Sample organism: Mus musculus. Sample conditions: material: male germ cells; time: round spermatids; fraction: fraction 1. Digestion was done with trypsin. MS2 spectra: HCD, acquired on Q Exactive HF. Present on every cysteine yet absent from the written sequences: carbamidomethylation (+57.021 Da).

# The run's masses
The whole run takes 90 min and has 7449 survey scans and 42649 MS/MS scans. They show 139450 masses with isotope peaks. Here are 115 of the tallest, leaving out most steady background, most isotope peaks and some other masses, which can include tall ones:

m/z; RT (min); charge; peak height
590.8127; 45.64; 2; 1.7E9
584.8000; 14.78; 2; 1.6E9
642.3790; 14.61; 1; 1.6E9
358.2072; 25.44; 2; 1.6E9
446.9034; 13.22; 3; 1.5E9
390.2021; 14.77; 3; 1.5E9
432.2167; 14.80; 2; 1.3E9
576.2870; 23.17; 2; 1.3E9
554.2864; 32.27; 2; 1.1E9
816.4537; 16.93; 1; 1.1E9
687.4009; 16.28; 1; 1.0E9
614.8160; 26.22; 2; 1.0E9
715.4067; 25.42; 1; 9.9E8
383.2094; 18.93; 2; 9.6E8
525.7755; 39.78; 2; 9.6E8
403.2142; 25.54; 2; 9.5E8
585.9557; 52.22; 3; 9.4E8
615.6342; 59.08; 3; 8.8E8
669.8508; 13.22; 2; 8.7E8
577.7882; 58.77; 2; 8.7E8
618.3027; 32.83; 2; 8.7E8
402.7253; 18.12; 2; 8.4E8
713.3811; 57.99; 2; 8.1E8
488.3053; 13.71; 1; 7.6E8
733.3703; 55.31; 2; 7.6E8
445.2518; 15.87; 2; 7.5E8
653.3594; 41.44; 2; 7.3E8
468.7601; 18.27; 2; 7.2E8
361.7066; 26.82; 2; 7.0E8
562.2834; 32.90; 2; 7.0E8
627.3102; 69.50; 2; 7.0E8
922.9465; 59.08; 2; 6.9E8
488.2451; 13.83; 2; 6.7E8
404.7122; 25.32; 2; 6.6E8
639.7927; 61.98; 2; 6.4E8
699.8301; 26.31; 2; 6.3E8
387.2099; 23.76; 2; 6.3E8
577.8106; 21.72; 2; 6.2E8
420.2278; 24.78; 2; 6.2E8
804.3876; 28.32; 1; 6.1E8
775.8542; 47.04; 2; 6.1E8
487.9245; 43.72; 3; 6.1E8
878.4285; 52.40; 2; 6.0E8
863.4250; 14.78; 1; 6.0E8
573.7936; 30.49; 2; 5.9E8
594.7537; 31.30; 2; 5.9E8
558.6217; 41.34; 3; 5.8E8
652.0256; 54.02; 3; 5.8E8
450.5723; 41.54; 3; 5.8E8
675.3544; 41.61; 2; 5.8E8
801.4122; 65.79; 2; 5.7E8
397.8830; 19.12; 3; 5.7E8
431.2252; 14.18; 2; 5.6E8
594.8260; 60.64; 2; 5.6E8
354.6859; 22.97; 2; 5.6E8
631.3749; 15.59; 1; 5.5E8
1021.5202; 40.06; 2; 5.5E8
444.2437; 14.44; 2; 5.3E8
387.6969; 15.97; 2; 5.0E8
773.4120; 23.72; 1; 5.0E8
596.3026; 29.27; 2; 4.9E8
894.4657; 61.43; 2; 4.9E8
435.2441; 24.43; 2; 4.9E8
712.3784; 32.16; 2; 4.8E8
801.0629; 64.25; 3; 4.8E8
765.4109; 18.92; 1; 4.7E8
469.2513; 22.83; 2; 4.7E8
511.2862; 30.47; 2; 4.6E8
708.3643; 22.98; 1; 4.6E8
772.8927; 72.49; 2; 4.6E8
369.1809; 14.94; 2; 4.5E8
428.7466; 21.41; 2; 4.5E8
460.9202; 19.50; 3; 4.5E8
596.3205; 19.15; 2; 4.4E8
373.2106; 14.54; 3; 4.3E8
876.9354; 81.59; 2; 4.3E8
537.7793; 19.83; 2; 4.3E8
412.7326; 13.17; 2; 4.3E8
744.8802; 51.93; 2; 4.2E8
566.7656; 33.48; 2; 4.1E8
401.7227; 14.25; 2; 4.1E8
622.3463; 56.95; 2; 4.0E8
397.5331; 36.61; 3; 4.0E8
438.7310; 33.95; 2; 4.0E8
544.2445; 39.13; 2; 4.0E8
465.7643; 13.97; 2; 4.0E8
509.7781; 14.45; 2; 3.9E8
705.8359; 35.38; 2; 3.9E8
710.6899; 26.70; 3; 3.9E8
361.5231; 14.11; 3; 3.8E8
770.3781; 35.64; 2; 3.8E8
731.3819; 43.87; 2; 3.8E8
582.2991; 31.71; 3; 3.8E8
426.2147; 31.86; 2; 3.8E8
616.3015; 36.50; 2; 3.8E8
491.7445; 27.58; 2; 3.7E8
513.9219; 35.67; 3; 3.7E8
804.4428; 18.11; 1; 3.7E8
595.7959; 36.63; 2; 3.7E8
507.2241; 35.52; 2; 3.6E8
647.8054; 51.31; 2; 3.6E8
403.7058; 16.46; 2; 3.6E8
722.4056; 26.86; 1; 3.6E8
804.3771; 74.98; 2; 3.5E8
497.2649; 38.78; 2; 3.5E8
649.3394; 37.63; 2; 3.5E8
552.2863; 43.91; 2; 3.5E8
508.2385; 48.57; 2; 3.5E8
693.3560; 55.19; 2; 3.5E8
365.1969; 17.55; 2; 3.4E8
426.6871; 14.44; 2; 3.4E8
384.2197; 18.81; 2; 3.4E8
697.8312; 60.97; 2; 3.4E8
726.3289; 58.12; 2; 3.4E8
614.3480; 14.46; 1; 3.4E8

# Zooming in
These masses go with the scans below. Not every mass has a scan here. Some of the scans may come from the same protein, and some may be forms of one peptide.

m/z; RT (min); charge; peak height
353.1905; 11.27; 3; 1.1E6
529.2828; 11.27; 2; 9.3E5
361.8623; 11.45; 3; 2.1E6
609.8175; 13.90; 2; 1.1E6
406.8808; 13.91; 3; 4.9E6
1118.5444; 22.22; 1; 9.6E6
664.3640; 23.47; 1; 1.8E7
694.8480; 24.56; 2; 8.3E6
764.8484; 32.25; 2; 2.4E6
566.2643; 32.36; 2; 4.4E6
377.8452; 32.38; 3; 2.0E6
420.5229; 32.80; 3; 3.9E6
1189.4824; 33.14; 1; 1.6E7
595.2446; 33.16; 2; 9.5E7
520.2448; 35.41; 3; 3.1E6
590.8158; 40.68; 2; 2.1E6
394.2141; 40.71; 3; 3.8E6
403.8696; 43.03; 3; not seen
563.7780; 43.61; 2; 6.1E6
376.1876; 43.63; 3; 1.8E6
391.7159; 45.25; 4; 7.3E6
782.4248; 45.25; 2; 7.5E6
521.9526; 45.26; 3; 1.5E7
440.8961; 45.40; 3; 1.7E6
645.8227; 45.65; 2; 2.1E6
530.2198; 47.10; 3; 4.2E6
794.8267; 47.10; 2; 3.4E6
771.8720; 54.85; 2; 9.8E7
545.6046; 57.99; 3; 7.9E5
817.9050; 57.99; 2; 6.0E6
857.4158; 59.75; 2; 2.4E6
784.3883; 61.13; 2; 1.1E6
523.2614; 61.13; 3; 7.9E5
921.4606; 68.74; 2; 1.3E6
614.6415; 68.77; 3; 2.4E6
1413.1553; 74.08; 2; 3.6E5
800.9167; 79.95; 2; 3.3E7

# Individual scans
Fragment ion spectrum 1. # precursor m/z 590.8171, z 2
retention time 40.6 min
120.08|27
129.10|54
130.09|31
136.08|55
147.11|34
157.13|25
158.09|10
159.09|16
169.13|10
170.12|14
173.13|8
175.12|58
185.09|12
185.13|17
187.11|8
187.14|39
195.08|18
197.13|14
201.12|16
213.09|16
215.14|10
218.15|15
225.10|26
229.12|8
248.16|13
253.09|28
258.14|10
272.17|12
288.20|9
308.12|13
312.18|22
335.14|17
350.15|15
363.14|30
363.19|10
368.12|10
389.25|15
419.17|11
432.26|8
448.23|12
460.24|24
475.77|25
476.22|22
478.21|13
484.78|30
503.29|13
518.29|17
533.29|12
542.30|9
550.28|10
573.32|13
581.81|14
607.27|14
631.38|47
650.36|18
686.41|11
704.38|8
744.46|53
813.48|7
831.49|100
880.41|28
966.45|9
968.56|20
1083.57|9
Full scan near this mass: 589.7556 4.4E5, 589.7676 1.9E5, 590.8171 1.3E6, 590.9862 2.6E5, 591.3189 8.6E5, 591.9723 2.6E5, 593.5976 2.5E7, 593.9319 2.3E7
Call: PDHSIIETLR - 99%
Source protein: Heat shock protein HSP 90-alpha (Hsp90aa1, P07901)
Fragment ions: 175.12 (y1), 288.20 (y2), 389.25 (y3), 518.29 (y4), 631.38 (y5), 744.46 (y6), 831.49 (y7), 968.56 (y8), 484.78 (y8^2), 1083.57 (y9), 542.30 (y9^2), 213.09 (b2), 350.15 (b3), 158.09 (y1-NH3), 813.48 (y7-H2O), 475.77 (y8-H2O^2), 533.29 (y9-H2O^2), 195.08 (b2-H2O), 419.17 (b4-H2O), 185.09 (a2), 581.81 (parent-H2O^2)

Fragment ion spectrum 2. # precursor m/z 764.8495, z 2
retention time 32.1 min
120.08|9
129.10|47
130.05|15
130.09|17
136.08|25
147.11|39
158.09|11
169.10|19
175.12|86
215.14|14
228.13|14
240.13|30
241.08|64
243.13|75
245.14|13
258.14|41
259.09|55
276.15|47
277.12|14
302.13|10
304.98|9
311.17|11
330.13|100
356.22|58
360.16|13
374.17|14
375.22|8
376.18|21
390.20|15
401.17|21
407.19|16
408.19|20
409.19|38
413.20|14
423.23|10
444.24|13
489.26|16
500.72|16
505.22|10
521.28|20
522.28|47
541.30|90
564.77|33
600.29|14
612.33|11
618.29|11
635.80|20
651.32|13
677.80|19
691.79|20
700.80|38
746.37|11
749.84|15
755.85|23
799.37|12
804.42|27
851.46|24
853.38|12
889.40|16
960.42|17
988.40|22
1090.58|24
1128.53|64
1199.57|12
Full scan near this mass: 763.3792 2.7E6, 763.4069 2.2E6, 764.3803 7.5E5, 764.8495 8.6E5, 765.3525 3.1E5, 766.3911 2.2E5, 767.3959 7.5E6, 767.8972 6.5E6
Call: S(+79.97)EAAPAAPAAAPPAEK - 75%
Source protein: Histone H1.2 (H1-2, P15864), if the peptide is right
Fragment ions: 147.11 (y1), 276.15 (y2), 444.24 (y4), 541.30 (y5), 612.33 (y6), 851.46 (y9), 1090.58 (y12), 988.40 (b11), 129.10 (y1-H2O), 130.09 (y1-NH3), 258.14 (y2-H2O), 960.42 (a11), 755.85 (parent-H2O^2), 240.13 (internal AAP), 311.17 (internal AAPA)

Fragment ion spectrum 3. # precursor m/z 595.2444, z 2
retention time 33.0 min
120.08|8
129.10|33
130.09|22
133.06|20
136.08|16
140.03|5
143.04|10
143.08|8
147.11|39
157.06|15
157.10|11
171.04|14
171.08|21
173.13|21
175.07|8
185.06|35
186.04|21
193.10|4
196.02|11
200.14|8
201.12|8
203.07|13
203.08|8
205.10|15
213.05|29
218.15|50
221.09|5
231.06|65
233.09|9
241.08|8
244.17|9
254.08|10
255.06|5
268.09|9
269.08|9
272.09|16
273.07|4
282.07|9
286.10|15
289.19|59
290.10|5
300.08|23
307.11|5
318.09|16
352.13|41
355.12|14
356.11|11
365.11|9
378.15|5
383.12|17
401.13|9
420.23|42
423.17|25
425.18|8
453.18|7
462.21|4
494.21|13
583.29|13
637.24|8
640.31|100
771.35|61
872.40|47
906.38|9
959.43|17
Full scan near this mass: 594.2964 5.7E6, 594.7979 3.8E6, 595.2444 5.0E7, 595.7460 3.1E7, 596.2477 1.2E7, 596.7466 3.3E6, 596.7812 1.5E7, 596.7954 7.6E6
Call: DN(+0.98)STMGYMAAK - 98%
Source protein: Heat shock protein HSP 90-alpha (Hsp90aa1, P07901)
Fragment ions: 147.11 (y1), 218.15 (y2), 289.19 (y3), 420.23 (y4), 583.29 (y5), 640.31 (y6), 771.35 (y7), 872.40 (y8), 959.43 (y9), 231.06 (b2), 318.09 (b3), 129.10 (y1-H2O), 130.09 (y1-NH3), 200.14 (y2-H2O), 201.12 (y2-NH3), 213.05 (b2-H2O), 300.08 (b3-H2O), 401.13 (b4-H2O), 203.07 (a2), 290.10 (a3), 143.08 (internal AA), 193.10 (internal GY-CO), 203.08 (internal MA), 205.10 (internal TM-CO), 221.09 (internal GY), 233.09 (internal TM), 352.13 (internal MGY), 423.17 (internal GYMA), 136.08 (imm. Y)

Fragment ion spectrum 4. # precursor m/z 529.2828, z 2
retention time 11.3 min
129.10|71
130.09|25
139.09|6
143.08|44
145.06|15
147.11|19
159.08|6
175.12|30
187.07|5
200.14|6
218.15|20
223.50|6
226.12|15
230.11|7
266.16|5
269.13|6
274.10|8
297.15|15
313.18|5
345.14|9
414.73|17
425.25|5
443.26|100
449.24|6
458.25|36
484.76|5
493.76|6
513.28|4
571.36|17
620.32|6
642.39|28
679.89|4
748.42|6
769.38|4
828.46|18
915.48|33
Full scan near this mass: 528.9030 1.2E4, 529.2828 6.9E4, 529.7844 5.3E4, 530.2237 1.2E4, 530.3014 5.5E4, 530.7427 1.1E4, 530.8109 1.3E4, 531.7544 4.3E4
Call: AASGEAKPQAK - 99%
Source protein: Histone H1.2 (H1-2, P15864)
Fragment ions: 147.11 (y1), 218.15 (y2), 443.26 (y4), 571.36 (y5), 642.39 (y6), 828.46 (y8), 414.73 (y8^2), 915.48 (y9), 458.25 (y9^2), 493.76 (y10^2), 143.08 (b2), 230.11 (b3), 129.10 (y1-H2O), 130.09 (y1-NH3), 200.14 (y2-H2O), 313.18 (y6-NH3^2), 449.24 (y9-H2O^2), 484.76 (y10-H2O^2), 269.13 (b4-H2O), 145.06 (internal SG), 159.08 (internal AS), 187.07 (internal GE), 226.12 (internal PQ), 274.10 (internal SGE), 297.15 (internal PQA), 345.14 (internal ASGE)

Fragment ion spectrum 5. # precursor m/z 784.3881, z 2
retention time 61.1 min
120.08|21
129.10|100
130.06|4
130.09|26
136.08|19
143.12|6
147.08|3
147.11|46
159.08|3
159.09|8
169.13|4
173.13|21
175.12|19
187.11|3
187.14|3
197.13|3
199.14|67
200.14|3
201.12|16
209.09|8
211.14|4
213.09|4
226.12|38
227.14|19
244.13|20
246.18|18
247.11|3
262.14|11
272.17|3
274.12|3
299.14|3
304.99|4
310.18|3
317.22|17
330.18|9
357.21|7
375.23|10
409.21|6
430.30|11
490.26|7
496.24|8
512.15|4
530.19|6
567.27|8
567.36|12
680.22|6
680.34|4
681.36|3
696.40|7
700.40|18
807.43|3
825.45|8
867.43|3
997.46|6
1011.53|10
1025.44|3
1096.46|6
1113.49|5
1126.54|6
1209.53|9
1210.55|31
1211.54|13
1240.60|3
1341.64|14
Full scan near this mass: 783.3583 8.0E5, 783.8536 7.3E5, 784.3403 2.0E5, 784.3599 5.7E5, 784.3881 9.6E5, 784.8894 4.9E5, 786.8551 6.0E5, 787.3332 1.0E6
Call: (+26.02)-SLTNDWEEHLAVK - 85%
Source protein: Heat shock protein HSP 90-alpha (Hsp90aa1, P07901)
Fragment ions: 147.11 (y1), 246.18 (y2), 317.22 (y3), 430.30 (y4), 567.36 (y5), 696.40 (y6), 825.45 (y7), 1011.53 (y8), 1126.54 (y9), 1240.60 (y10), 1341.64 (y11), 227.14 (b2), 129.10 (y1-H2O), 130.09 (y1-NH3), 807.43 (y7-H2O), 310.18 (b3-H2O), 199.14 (a2), 159.09 (imm. W)

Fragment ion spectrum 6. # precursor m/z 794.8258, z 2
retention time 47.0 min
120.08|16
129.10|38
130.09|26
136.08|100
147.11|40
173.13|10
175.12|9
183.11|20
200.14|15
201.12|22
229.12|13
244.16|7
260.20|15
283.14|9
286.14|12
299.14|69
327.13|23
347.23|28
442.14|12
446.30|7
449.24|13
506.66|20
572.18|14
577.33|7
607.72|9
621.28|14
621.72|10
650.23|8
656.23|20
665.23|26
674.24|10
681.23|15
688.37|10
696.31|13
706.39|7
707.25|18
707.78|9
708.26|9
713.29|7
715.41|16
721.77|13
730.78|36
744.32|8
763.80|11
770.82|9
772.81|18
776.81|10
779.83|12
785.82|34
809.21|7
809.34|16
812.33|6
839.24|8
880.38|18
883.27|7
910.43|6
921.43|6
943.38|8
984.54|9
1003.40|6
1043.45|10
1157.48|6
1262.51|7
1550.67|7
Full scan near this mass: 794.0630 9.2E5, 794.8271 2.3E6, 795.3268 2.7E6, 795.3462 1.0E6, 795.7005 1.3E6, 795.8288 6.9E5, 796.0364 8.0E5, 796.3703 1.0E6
Call: YYTSASGDEMVSLK and a calcium ion in place of two protons (+37.947 Da), position not fixed by the fragments - 90%
Source protein: Heat shock protein HSP 90-alpha (Hsp90aa1, P07901)
Fragment ions: 147.11 (y1), 260.20 (y2), 347.23 (y3), 446.30 (y4), 577.33 (y5), 706.39 (y6), 1003.40 (y9), 1262.51 (y12), 713.29 (y13^2), 327.13 (b2), 883.27 (b8), 129.10 (y1-H2O), 130.09 (y1-NH3), 688.37 (y6-H2O), 299.14 (a2), 785.82 (parent-H2O^2), 136.08 (imm. Y)

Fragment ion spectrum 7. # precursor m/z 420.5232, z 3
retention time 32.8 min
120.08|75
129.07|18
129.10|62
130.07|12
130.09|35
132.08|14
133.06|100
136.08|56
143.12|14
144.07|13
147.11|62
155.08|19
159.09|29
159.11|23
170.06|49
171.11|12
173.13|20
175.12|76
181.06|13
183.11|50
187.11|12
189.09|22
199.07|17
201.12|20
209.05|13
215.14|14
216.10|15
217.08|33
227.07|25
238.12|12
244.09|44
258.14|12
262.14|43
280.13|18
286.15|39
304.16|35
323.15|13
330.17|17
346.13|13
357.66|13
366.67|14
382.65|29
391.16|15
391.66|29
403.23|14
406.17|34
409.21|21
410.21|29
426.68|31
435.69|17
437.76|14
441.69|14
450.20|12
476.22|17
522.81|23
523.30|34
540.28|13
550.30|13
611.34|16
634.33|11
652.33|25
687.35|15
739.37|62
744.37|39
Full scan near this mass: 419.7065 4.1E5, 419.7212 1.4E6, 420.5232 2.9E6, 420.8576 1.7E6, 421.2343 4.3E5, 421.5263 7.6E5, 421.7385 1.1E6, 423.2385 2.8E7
Call: unknown

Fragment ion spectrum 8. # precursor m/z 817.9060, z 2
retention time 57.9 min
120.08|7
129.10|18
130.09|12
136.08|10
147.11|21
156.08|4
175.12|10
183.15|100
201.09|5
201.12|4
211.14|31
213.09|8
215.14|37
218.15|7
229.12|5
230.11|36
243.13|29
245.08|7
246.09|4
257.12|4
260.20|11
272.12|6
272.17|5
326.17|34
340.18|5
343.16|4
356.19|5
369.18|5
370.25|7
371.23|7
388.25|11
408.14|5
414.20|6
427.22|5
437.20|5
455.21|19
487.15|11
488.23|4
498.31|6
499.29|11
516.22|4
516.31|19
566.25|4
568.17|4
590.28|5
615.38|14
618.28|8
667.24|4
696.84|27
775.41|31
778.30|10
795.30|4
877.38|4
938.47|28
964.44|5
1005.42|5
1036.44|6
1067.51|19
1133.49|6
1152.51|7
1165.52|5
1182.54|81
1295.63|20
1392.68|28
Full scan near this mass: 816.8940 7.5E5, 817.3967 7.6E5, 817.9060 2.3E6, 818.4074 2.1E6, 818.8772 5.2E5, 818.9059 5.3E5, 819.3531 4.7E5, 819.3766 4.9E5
Call: IEPIDEYCVQQLK - 99%
Source protein: Heat shock protein HSP 90-alpha (Hsp90aa1, P07901)
Fragment ions: 147.11 (y1), 260.20 (y2), 388.25 (y3), 516.31 (y4), 615.38 (y5), 775.41 (y6), 938.47 (y7), 1067.51 (y8), 1182.54 (y9), 1295.63 (y10), 1392.68 (y11), 696.84 (y11^2), 243.13 (b2), 340.18 (b3), 129.10 (y1-H2O), 130.09 (y1-NH3), 371.23 (y3-NH3), 499.29 (y4-NH3), 1165.52 (y9-NH3), 215.14 (a2), 183.15 (internal PI-CO), 201.12 (internal ID-CO), 211.14 (internal PI), 229.12 (internal ID), 245.08 (internal DE), 257.12 (internal QQ), 326.17 (internal PID), 356.19 (internal VQQ), 408.14 (internal DEY), 455.21 (internal EPID), 516.22 (internal CVQQ), 568.17 (internal DEYC), 618.28 (internal PIDEY), 778.30 (internal PIDEYC), 136.08 (imm. Y)

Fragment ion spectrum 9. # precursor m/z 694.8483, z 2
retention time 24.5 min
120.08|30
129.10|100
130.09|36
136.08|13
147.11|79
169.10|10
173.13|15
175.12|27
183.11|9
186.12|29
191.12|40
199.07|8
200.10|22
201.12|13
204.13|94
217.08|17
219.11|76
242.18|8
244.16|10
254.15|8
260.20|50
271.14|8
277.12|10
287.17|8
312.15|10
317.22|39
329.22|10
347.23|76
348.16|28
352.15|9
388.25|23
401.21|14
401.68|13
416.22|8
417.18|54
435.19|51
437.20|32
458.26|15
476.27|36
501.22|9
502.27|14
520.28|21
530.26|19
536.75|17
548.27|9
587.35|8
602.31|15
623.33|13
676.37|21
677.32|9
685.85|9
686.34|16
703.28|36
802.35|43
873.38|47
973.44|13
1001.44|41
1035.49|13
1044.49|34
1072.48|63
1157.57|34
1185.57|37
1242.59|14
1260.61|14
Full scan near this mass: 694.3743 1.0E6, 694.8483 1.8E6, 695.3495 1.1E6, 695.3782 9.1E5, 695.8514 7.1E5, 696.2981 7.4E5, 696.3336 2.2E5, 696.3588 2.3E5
Call: RQCEEVAQALGK - 99%
Source protein: Galactokinase (Galk1, Q9R0N0)
Fragment ions: 147.11 (y1), 204.13 (y2), 317.22 (y3), 388.25 (y4), 587.35 (y6), 703.28 (b5), 802.35 (b6), 401.68 (b6^2), 873.38 (b7), 437.20 (b7^2), 1001.44 (b8), 501.22 (b8^2), 1072.48 (b9), 536.75 (b9^2), 1185.57 (b10), 1242.59 (b11), 129.10 (y1-H2O), 130.09 (y1-NH3), 186.12 (y2-H2O), 1044.49 (a9), 1157.57 (a10), 685.85 (parent-H2O^2), 686.34 (parent-NH3^2), 271.14 (internal AQA)

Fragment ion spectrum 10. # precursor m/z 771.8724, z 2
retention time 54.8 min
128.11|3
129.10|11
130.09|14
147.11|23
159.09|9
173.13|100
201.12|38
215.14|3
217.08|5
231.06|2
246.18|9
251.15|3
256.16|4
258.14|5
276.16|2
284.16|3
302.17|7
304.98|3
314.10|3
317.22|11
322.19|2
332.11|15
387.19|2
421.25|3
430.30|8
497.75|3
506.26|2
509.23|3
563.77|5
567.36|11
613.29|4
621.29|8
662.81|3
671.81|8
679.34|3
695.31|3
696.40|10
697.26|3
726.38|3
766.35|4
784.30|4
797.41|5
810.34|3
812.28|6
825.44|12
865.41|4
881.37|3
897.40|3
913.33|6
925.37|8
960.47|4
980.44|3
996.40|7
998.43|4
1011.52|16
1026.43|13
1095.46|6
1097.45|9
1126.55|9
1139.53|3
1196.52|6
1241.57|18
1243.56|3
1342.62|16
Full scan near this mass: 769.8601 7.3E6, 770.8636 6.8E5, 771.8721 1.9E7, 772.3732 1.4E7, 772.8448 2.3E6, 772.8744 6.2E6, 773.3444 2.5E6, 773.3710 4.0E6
Relative to scan 5, the neutral mass is about 25.03 Da lighter. The peaks in common include that scan's y2, y3, y4, y5, y6, y7, y8 and y9.
Call: SLTN(+0.98)DWEEHLAVK - 99%
Source protein: Heat shock protein HSP 90-alpha (Hsp90aa1, P07901)
Fragment ions: 147.11 (y1), 246.18 (y2), 317.22 (y3), 430.30 (y4), 567.36 (y5), 696.40 (y6), 825.44 (y7), 1011.52 (y8), 506.26 (y8^2), 1126.55 (y9), 563.77 (y9^2), 1241.57 (y10), 621.29 (y10^2), 1342.62 (y11), 671.81 (y11^2), 201.12 (b2), 302.17 (b3), 129.10 (y1-H2O), 130.09 (y1-NH3), 497.75 (y8-NH3^2), 662.81 (y11-H2O^2), 284.16 (b3-H2O), 173.13 (a2), 215.14 (internal LT), 217.08 (internal TN(+0.98)), 231.06 (internal N(+0.98)D), 251.15 (internal HL), 314.10 (internal TN(+0.98)D-H2O), 322.19 (internal HLA), 332.11 (internal TN(+0.98)D), 421.25 (internal HLAV), 509.23 (internal EEHL), 159.09 (imm. W)

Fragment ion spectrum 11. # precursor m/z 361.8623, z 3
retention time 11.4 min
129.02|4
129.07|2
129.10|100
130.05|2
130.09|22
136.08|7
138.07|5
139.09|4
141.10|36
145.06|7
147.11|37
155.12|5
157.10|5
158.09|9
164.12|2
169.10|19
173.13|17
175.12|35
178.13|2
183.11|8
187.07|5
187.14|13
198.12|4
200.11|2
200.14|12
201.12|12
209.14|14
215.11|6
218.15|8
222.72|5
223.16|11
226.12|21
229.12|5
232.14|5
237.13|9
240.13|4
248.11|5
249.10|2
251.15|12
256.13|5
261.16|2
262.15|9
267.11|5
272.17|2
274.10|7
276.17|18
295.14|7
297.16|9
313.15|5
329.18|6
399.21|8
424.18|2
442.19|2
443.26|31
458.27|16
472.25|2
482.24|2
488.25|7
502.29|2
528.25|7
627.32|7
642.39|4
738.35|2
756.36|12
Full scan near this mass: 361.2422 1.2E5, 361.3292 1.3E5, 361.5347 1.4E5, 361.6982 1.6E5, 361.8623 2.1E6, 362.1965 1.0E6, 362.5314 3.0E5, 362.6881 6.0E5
Against scan 4, the neutral mass is about 26.01 Da heavier. The peaks in common include that scan's y1, y2, y4 and y6. Shifted by that mass: scan 4's b2 to 169.10, b3 to 256.13.
Call: (+26.02)-AASGEAKPQAK - 90%
Source protein: Histone H1.2 (H1-2, P15864)
Fragment ions: 147.11 (y1), 218.15 (y2), 443.26 (y4), 642.39 (y6), 169.10 (b2), 256.13 (b3), 313.15 (b4), 442.19 (b5), 129.10 (y1-H2O), 130.09 (y1-NH3), 200.14 (y2-H2O), 201.12 (y2-NH3), 329.18 (y3-NH3), 295.14 (b4-H2O), 424.18 (b5-H2O), 141.10 (a2), 274.10 (internal SGE), 297.16 (internal PQA)

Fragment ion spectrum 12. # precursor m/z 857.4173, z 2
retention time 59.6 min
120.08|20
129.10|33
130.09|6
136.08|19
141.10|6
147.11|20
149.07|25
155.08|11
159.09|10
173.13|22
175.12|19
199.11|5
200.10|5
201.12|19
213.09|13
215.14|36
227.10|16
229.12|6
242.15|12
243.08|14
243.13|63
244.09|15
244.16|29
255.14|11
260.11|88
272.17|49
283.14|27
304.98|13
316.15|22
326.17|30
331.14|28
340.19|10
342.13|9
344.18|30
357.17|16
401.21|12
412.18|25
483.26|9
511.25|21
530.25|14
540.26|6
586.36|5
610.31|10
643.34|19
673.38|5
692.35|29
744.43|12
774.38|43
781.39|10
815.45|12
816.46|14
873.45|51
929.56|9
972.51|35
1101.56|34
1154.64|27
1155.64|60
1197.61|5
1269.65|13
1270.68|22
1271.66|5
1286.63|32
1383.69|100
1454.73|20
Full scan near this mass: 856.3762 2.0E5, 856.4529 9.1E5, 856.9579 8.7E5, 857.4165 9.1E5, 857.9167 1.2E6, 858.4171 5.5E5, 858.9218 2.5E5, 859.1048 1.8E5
Call: MQAPGQEVVMLEEPR - 99%
Source protein: CHD1 helical C-terminal domain containing protein 1 (Chct1, Q9D979)
Fragment ions: 175.12 (y1), 272.17 (y2), 401.21 (y3), 530.25 (y4), 643.34 (y5), 774.38 (y6), 873.45 (y7), 972.51 (y8), 1101.56 (y9), 1286.63 (y11), 1383.69 (y12), 692.35 (y12^2), 1454.73 (y13), 260.11 (b2), 331.14 (b3), 255.14 (y2-NH3), 243.08 (b2-NH3), 155.08 (internal PG), 199.11 (internal EP-CO), 200.10 (internal QA), 201.12 (internal EV-CO), 215.14 (internal LE-CO), 227.10 (internal EP), 229.12 (internal EV), 243.13 (internal LE), 283.14 (internal PGQ), 357.17 (internal QEV), 511.25 (internal PGQEV), 610.31 (internal PGQEVV)

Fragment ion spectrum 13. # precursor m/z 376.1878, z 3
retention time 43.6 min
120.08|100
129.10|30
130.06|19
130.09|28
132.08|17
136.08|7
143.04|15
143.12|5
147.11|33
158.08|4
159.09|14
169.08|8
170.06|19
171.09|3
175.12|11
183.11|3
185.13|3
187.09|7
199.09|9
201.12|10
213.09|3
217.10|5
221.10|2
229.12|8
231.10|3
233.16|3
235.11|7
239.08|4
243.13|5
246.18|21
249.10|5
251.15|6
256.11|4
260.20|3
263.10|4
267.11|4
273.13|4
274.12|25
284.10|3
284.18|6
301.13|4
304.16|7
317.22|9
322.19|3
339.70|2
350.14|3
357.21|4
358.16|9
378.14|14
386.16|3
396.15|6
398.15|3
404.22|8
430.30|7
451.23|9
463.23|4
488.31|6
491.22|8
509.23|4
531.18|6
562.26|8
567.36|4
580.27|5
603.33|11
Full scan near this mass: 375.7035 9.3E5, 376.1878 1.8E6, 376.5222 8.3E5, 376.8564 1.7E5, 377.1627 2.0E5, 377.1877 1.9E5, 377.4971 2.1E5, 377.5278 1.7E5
Relative to scan 10, the neutral mass is about 416.19 Da lighter. Recurring here: that scan's y1, y2, y3, y4 and y5.
Call: DWEEHLAVK - 99%
Source protein: Heat shock protein HSP 90-alpha (Hsp90aa1, P07901)
Fragment ions: 147.11 (y1), 246.18 (y2), 317.22 (y3), 430.30 (y4), 567.36 (y5), 284.18 (y5^2), 129.10 (y1-H2O), 130.09 (y1-NH3), 339.70 (y6-H2O^2), 404.22 (y7-H2O^2), 284.10 (b2-H2O), 274.12 (a2), 322.19 (internal HLA), 378.14 (internal EEH-H2O), 396.15 (internal EEH), 451.23 (internal EHLA), 509.23 (internal EEHL), 159.09 (imm. W)

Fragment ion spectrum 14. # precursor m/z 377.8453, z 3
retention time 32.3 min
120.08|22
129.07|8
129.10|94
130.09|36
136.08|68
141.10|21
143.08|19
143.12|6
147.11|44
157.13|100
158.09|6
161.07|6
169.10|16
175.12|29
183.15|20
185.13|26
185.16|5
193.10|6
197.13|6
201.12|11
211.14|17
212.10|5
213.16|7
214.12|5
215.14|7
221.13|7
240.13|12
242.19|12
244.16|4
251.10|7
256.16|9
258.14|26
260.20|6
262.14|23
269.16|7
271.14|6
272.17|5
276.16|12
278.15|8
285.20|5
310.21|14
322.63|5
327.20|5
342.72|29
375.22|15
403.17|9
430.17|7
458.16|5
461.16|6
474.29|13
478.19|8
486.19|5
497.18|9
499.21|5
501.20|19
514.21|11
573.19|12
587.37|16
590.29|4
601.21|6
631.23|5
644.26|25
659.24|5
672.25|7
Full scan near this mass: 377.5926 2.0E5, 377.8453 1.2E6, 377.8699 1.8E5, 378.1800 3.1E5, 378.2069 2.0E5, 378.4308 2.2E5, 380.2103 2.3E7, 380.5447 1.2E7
Call: ALAAAGYDVEK with an aluminium ion in place of three protons (+23.958 Da) (unlocalised) - 90%
Source protein: Histone H1.2 (H1-2, P15864) (or a close relative)
Fragment ions: 147.11 (y1), 276.16 (y2), 375.22 (y3), 514.21 (y4), 403.17 (y7^2), 185.13 (b2), 256.16 (b3), 327.20 (b4), 129.10 (y1-H2O), 130.09 (y1-NH3), 258.14 (y2-H2O), 497.18 (y4-NH3), 430.17 (y8-NH3^2), 157.13 (a2), 214.12 (internal AAA), 271.14 (internal AAAG), 136.08 (imm. Y)

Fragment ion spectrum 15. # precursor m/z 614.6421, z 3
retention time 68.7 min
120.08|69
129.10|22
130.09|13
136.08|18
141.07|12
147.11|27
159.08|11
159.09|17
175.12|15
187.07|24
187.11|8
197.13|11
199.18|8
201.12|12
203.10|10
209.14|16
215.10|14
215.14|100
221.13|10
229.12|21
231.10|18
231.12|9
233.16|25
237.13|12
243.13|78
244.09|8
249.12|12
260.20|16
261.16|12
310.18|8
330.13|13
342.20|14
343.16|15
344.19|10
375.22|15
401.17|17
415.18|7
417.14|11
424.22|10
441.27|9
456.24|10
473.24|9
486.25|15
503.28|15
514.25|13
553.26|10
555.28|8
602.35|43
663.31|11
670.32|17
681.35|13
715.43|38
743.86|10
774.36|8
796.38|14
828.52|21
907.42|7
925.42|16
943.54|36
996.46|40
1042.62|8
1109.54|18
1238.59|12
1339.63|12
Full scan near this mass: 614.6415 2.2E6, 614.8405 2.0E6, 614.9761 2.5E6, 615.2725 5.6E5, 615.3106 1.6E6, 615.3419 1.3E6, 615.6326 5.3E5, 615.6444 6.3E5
Call: LELFTELAEDKENYK - 99%
Source protein: Heat shock protein HSP 90-alpha (Hsp90aa1, P07901)
Fragment ions: 147.11 (y1), 310.18 (y2), 424.22 (y3), 553.26 (y4), 681.35 (y5), 796.38 (y6), 925.42 (y7), 996.46 (y8), 1109.54 (y9), 555.28 (y9^2), 1238.59 (y10), 1339.63 (y11), 670.32 (y11^2), 743.86 (y12^2), 243.13 (b2), 503.28 (b4), 129.10 (y1-H2O), 130.09 (y1-NH3), 907.42 (y7-H2O), 215.14 (a2), 203.10 (internal TE-CO), 221.13 (internal FT-CO), 231.10 (internal TE), 244.09 (internal EN), 249.12 (internal FT), 120.08 (imm. F), 136.08 (imm. Y)

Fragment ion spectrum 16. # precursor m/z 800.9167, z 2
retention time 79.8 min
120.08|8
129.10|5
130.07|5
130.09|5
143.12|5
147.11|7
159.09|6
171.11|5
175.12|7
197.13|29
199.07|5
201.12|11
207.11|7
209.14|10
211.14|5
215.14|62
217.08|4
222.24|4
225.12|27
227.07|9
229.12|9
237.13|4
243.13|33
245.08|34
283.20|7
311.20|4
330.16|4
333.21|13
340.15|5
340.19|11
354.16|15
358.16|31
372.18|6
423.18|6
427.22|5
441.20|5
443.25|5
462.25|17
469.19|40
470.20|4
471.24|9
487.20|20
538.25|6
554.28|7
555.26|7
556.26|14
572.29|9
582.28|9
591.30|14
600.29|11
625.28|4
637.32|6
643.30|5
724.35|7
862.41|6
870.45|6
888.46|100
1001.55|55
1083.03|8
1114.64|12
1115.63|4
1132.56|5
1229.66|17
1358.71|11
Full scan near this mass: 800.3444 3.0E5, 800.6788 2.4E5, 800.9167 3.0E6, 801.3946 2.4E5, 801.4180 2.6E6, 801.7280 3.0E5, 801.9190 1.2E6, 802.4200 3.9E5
Call: ELEDLLSPLEESVK - 99%
Source protein: Nuclear pore glycoprotein p62 (Nup62, Q63850)
Fragment ions: 147.11 (y1), 333.21 (y3), 462.25 (y4), 591.30 (y5), 888.46 (y8), 1001.55 (y9), 1114.64 (y10), 1229.66 (y11), 1358.71 (y12), 243.13 (b2), 372.18 (b3), 487.20 (b4), 600.29 (b5), 129.10 (y1-H2O), 130.09 (y1-NH3), 870.45 (y8-H2O), 225.12 (b2-H2O), 354.16 (b3-H2O), 582.28 (b5-H2O), 215.14 (a2), 572.29 (a5), 199.07 (internal ES-H2O), 201.12 (internal LS), 211.14 (internal PL), 217.08 (internal ES), 227.07 (internal ED-H2O), 229.12 (internal DL), 245.08 (internal ED), 340.15 (internal LED-H2O), 340.19 (internal PLE), 358.16 (internal LED), 427.22 (internal SPLE), 471.24 (internal LEDL), 556.26 (internal PLEES)

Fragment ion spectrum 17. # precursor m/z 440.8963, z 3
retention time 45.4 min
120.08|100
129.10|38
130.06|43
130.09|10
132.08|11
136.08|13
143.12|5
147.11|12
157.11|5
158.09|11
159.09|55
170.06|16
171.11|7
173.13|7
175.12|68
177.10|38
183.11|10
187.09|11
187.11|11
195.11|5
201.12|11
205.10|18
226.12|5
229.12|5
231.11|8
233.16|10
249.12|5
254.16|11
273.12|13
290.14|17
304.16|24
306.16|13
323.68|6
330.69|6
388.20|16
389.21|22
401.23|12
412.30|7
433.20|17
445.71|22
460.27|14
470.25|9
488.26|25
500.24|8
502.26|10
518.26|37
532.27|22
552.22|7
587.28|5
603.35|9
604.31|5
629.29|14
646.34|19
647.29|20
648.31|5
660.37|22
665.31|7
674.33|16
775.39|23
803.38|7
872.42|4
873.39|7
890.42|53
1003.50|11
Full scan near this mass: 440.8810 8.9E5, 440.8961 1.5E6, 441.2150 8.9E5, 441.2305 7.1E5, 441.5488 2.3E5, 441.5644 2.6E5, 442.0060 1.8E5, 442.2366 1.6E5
Call: IGFLN(+0.98)DKVEER - 99%
Source protein: 7-methylguanosine phosphate-specific 5'-nucleotidase (Nt5c3b, Q3UFY7)
Fragment ions: 175.12 (y1), 304.16 (y2), 433.20 (y3), 532.27 (y4), 660.37 (y5), 330.69 (y5^2), 775.39 (y6), 388.20 (y6^2), 890.42 (y7), 445.71 (y7^2), 1003.50 (y8), 502.26 (y8^2), 171.11 (b2), 157.11 (y1-H2O), 158.09 (y1-NH3), 873.39 (y7-NH3), 143.12 (a2), 120.08 (imm. F)

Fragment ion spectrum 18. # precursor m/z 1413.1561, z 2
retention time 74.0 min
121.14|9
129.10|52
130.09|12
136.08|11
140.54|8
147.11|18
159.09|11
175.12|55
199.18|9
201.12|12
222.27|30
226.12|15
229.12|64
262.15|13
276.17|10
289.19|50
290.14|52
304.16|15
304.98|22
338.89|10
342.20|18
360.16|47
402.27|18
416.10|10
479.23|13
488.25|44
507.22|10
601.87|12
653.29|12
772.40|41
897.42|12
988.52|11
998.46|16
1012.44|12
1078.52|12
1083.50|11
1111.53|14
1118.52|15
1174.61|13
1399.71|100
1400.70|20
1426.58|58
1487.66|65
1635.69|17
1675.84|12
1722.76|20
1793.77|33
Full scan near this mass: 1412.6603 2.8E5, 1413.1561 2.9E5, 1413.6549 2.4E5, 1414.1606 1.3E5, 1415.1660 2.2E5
Call: VEMFFKDDANNDPQWSEEQLIAAK - 99%
Source protein: Bifunctional phosphoribosylaminoimidazole carboxylase/phosphoribosylaminoimidazole succinocarboxamide synthetase (Paics, Q9DCL9)
Fragment ions: 147.11 (y1), 289.19 (y3), 402.27 (y4), 988.52 (y9), 1174.61 (y10), 1399.71 (y12), 229.12 (b2), 360.16 (b3), 507.22 (b4), 897.42 (b7), 1012.44 (b8), 1083.50 (b9), 1426.58 (b12), 129.10 (y1-H2O), 130.09 (y1-NH3), 201.12 (a2), 479.23 (a4), 226.12 (internal PQ), 276.17 (internal FK), 159.09 (imm. W)

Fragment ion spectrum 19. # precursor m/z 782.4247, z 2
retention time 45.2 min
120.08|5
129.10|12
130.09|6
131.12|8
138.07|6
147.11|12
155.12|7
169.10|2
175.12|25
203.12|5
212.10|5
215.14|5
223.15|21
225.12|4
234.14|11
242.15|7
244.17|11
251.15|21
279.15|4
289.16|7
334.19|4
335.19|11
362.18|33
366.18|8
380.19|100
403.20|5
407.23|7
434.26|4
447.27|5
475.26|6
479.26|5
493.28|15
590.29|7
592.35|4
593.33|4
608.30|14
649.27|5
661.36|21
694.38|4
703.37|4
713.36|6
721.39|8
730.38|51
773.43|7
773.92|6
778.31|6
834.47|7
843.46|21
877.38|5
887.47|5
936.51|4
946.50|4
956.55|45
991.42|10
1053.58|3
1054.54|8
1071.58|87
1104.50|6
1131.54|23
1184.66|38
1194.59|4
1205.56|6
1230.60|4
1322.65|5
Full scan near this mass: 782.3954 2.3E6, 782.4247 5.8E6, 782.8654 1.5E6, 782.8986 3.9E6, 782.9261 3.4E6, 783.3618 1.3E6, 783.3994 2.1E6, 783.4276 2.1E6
Call: ELHIN(+0.98)LIPSKQDR - 99%
Source protein: Heat shock protein HSP 90-alpha (Hsp90aa1, P07901)
Fragment ions: 175.12 (y1), 730.38 (y6), 843.46 (y7), 956.55 (y8), 1071.58 (y9), 1184.66 (y10), 661.36 (y11^2), 380.19 (b3), 493.28 (b4), 608.30 (b5), 721.39 (b6), 834.47 (b7), 713.36 (y6-NH3), 1054.54 (y9-NH3), 225.12 (b2-H2O), 362.18 (b3-H2O), 475.26 (b4-H2O), 590.29 (b5-H2O), 703.37 (b6-H2O), 215.14 (a2), 773.92 (parent-NH3^2), 223.15 (internal LH-CO), 251.15 (internal LH), 366.18 (internal HIN(+0.98)), 479.26 (internal LHIN(+0.98))

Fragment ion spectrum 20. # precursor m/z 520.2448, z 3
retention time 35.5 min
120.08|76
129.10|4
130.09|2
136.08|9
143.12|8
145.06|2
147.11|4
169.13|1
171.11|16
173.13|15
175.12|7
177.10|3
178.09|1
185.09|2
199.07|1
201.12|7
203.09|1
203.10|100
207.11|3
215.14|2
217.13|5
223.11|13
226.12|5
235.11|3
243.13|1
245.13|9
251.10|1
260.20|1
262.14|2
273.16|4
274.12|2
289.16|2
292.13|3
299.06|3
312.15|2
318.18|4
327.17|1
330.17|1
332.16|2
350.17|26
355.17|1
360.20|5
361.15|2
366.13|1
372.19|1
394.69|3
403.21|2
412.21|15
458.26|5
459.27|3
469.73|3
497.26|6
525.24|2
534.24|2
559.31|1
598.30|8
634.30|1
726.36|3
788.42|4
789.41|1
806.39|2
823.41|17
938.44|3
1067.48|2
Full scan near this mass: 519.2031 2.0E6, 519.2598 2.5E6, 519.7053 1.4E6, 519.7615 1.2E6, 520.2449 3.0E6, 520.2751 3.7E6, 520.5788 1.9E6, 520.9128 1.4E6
Call: SGFSLEDPQTHANR - 99%
Source protein: Heat shock protein HSP 90-alpha (Hsp90aa1, P07901)
Fragment ions: 175.12 (y1), 289.16 (y2), 360.20 (y3), 497.26 (y4), 598.30 (y5), 726.36 (y6), 823.41 (y7), 412.21 (y7^2), 938.44 (y8), 469.73 (y8^2), 1067.48 (y9), 534.24 (y9^2), 634.30 (y11^2), 145.06 (b2), 292.13 (b3), 355.17 (y6-NH3^2), 806.39 (y7-NH3), 403.21 (y7-H2O^2), 525.24 (y9-H2O^2), 274.12 (b3-H2O), 361.15 (b4-H2O), 327.17 (internal PQT), 120.08 (imm. F)

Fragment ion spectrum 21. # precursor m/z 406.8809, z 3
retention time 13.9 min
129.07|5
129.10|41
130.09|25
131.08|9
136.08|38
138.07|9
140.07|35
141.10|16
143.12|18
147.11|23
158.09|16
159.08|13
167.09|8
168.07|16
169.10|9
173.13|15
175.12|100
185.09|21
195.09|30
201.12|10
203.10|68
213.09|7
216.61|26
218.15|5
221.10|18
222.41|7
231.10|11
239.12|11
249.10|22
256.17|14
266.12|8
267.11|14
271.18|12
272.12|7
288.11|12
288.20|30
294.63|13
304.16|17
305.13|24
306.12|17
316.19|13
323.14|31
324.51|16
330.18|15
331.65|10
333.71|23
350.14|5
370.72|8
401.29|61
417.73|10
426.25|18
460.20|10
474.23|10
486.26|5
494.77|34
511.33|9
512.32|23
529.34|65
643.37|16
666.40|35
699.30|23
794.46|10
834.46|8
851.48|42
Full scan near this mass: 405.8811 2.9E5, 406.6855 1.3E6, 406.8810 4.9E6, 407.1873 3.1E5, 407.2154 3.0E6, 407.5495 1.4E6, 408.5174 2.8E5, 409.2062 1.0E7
Call: TEHGQHQLLR - 99%
Source protein: G patch domain-containing protein 2 (Gpatch2, Q7TQC7)
Fragment ions: 175.12 (y1), 288.20 (y2), 401.29 (y3), 529.34 (y4), 666.40 (y5), 333.71 (y5^2), 794.46 (y6), 851.48 (y7), 426.25 (y7^2), 494.77 (y8^2), 330.18 (y8^3), 231.10 (b2), 158.09 (y1-NH3), 271.18 (y2-NH3), 511.33 (y4-H2O), 512.32 (y4-NH3), 834.46 (y7-NH3), 417.73 (y7-NH3^2), 486.26 (y8-NH3^2), 213.09 (b2-H2O), 350.14 (b3-H2O), 203.10 (a2), 167.09 (internal HG-CO), 195.09 (internal HG), 249.10 (internal EH-H2O), 266.12 (internal QH), 267.11 (internal EH), 323.14 (internal HGQ), 460.20 (internal HGQH)

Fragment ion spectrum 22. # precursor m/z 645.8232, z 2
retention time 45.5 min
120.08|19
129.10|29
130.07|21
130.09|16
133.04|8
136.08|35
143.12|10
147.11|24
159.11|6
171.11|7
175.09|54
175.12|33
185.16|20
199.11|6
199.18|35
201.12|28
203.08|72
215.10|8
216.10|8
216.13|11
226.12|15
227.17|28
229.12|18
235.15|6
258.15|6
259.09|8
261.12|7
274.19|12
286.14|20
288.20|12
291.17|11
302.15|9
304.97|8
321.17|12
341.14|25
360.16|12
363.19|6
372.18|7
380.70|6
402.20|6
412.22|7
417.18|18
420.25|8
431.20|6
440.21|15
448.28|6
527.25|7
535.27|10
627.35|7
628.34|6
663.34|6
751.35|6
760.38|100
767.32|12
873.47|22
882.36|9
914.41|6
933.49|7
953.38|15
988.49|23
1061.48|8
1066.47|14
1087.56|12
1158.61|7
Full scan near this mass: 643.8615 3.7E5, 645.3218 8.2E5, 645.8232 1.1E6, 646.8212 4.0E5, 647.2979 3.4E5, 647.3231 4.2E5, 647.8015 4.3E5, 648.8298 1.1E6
Call: MAVDLPQDVSSK via the M+1 peak - 99%
Source protein: G patch domain-containing protein 2 (Gpatch2, Q7TQC7)
Fragment ions: 147.11 (y1), 321.17 (y3), 420.25 (y4), 535.27 (y5), 663.34 (y6), 760.38 (y7), 380.70 (y7^2), 873.47 (y8), 988.49 (y9), 1087.56 (y10), 1158.61 (y11), 203.08 (b2), 302.15 (b3), 417.18 (b4), 129.10 (y1-H2O), 130.09 (y1-NH3), 216.13 (y2-H2O), 372.18 (y7-NH3^2), 175.09 (a2), 143.12 (internal AV-CO), 171.11 (internal AV), 201.12 (internal DL-CO), 215.10 (internal VD), 226.12 (internal PQ), 229.12 (internal DL), 286.14 (internal AVD), 341.14 (internal PQD), 440.21 (internal PQDV)

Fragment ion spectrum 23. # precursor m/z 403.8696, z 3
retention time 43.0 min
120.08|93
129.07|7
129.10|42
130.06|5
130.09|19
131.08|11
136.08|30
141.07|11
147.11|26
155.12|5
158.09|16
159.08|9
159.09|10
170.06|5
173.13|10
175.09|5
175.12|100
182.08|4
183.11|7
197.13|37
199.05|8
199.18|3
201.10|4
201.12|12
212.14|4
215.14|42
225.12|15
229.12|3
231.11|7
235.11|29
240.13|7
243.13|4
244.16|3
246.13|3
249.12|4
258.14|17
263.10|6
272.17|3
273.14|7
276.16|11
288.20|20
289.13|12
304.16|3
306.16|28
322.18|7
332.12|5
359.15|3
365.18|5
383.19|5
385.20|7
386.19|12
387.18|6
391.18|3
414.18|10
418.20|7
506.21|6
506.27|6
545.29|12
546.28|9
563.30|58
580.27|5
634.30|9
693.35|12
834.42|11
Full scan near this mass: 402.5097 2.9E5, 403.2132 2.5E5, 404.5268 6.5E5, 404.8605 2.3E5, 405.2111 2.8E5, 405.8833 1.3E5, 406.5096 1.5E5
Call: LDFSLKDDEK - 99%
Source protein: Dynein axonemal assembly factor 11 (Dnaaf11, O88978)
Fragment ions: 147.11 (y1), 276.16 (y2), 391.18 (y3), 506.21 (y4), 634.30 (y5), 834.42 (y7), 229.12 (b2), 129.10 (y1-H2O), 130.09 (y1-NH3), 258.14 (y2-H2O), 201.12 (a2), 359.15 (internal KDD), 120.08 (imm. F)

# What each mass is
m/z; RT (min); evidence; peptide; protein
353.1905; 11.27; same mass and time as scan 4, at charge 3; AASGEAKPQAK; H1-2
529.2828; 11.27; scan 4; AASGEAKPQAK; H1-2
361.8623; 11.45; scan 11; (+26.02)-AASGEAKPQAK; H1-2
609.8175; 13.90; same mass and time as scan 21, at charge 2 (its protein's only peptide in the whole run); TEHGQHQLLR; Gpatch2 (rests on one peptide)
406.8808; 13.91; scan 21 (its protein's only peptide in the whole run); TEHGQHQLLR; Gpatch2 (rests on one peptide)
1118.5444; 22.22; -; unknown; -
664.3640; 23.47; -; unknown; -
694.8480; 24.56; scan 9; RQCEEVAQALGK; Galk1
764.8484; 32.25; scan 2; S(+79.97)EAAPAAPAAAPPAEK (uncertain); H1-2, if the peptide is right
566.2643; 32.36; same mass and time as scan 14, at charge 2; ALAAAGYDVEK and an aluminium ion in place of three protons (+23.958 Da), position not fixed by the fragments; H1-2 (or a close relative)
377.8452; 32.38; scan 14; ALAAAGYDVEK with an aluminium ion in place of three protons (+23.958 Da); the site is not settled; H1-2 (or a close relative)
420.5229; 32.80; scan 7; unknown; -
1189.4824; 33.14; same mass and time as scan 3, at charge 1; DN(+0.98)STMGYMAAK; Hsp90aa1
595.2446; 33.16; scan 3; DN(+0.98)STMGYMAAK; Hsp90aa1
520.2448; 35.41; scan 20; SGFSLEDPQTHANR; Hsp90aa1
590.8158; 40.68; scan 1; PDHSIIETLR; Hsp90aa1
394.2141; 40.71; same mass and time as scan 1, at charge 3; PDHSIIETLR; Hsp90aa1
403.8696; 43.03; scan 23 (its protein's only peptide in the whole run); LDFSLKDDEK; Dnaaf11 (rests on one peptide)
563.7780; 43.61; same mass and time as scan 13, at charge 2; DWEEHLAVK; Hsp90aa1
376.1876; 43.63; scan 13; DWEEHLAVK; Hsp90aa1
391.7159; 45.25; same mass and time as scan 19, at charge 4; ELHIN(+0.98)LIPSKQDR; Hsp90aa1
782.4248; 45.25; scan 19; ELHIN(+0.98)LIPSKQDR; Hsp90aa1
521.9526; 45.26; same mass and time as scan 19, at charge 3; ELHIN(+0.98)LIPSKQDR; Hsp90aa1
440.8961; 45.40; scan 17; IGFLN(+0.98)DKVEER; Nt5c3b
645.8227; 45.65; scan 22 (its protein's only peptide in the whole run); MAVDLPQDVSSK via the M+1 peak; Gpatch2 (rests on one peptide)
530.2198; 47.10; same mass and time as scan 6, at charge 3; YYTSASGDEMVSLK + a calcium ion in place of two protons (+37.947 Da) (site open); Hsp90aa1
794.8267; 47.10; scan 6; YYTSASGDEMVSLK and a calcium ion in place of two protons (+37.947 Da), position not fixed by the fragments; Hsp90aa1
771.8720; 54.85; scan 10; SLTN(+0.98)DWEEHLAVK; Hsp90aa1
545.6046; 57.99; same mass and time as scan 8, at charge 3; IEPIDEYCVQQLK; Hsp90aa1
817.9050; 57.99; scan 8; IEPIDEYCVQQLK; Hsp90aa1
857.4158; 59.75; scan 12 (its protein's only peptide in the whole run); MQAPGQEVVMLEEPR; Chct1 (rests on one peptide)
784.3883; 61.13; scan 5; (+26.02)-SLTNDWEEHLAVK; Hsp90aa1
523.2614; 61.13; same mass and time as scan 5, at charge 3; (+26.02)-SLTNDWEEHLAVK; Hsp90aa1
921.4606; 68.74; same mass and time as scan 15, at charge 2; LELFTELAEDKENYK; Hsp90aa1
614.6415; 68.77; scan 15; LELFTELAEDKENYK; Hsp90aa1
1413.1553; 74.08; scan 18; VEMFFKDDANNDPQWSEEQLIAAK; Paics
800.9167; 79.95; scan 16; ELEDLLSPLEESVK; Nup62

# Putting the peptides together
- Scans 1, 3, 5, 6, 8, 10, 13, 15, 19 and 20: 9 peptides of Heat shock protein HSP 90-alpha (Hsp90aa1, P07901). These scans cover residues 75-87, 316-328, 422-436, 466-479, 523-535, 622-632, 639-648 and 675-688 of its 733 residues.
- Scans 4, 11 and 14: 2 peptides of Histone H1.2 (H1-2, P15864). These scans cover residues 65-75 and 111-121 of its 212 residues. 1 of the peptides could also come from a close relative. Scan 2 may belong here too.
- Scans 21 and 22: 2 peptides of G patch domain-containing protein 2 (Gpatch2, Q7TQC7). These scans cover residues 166-177 and 397-406 of its 527 residues.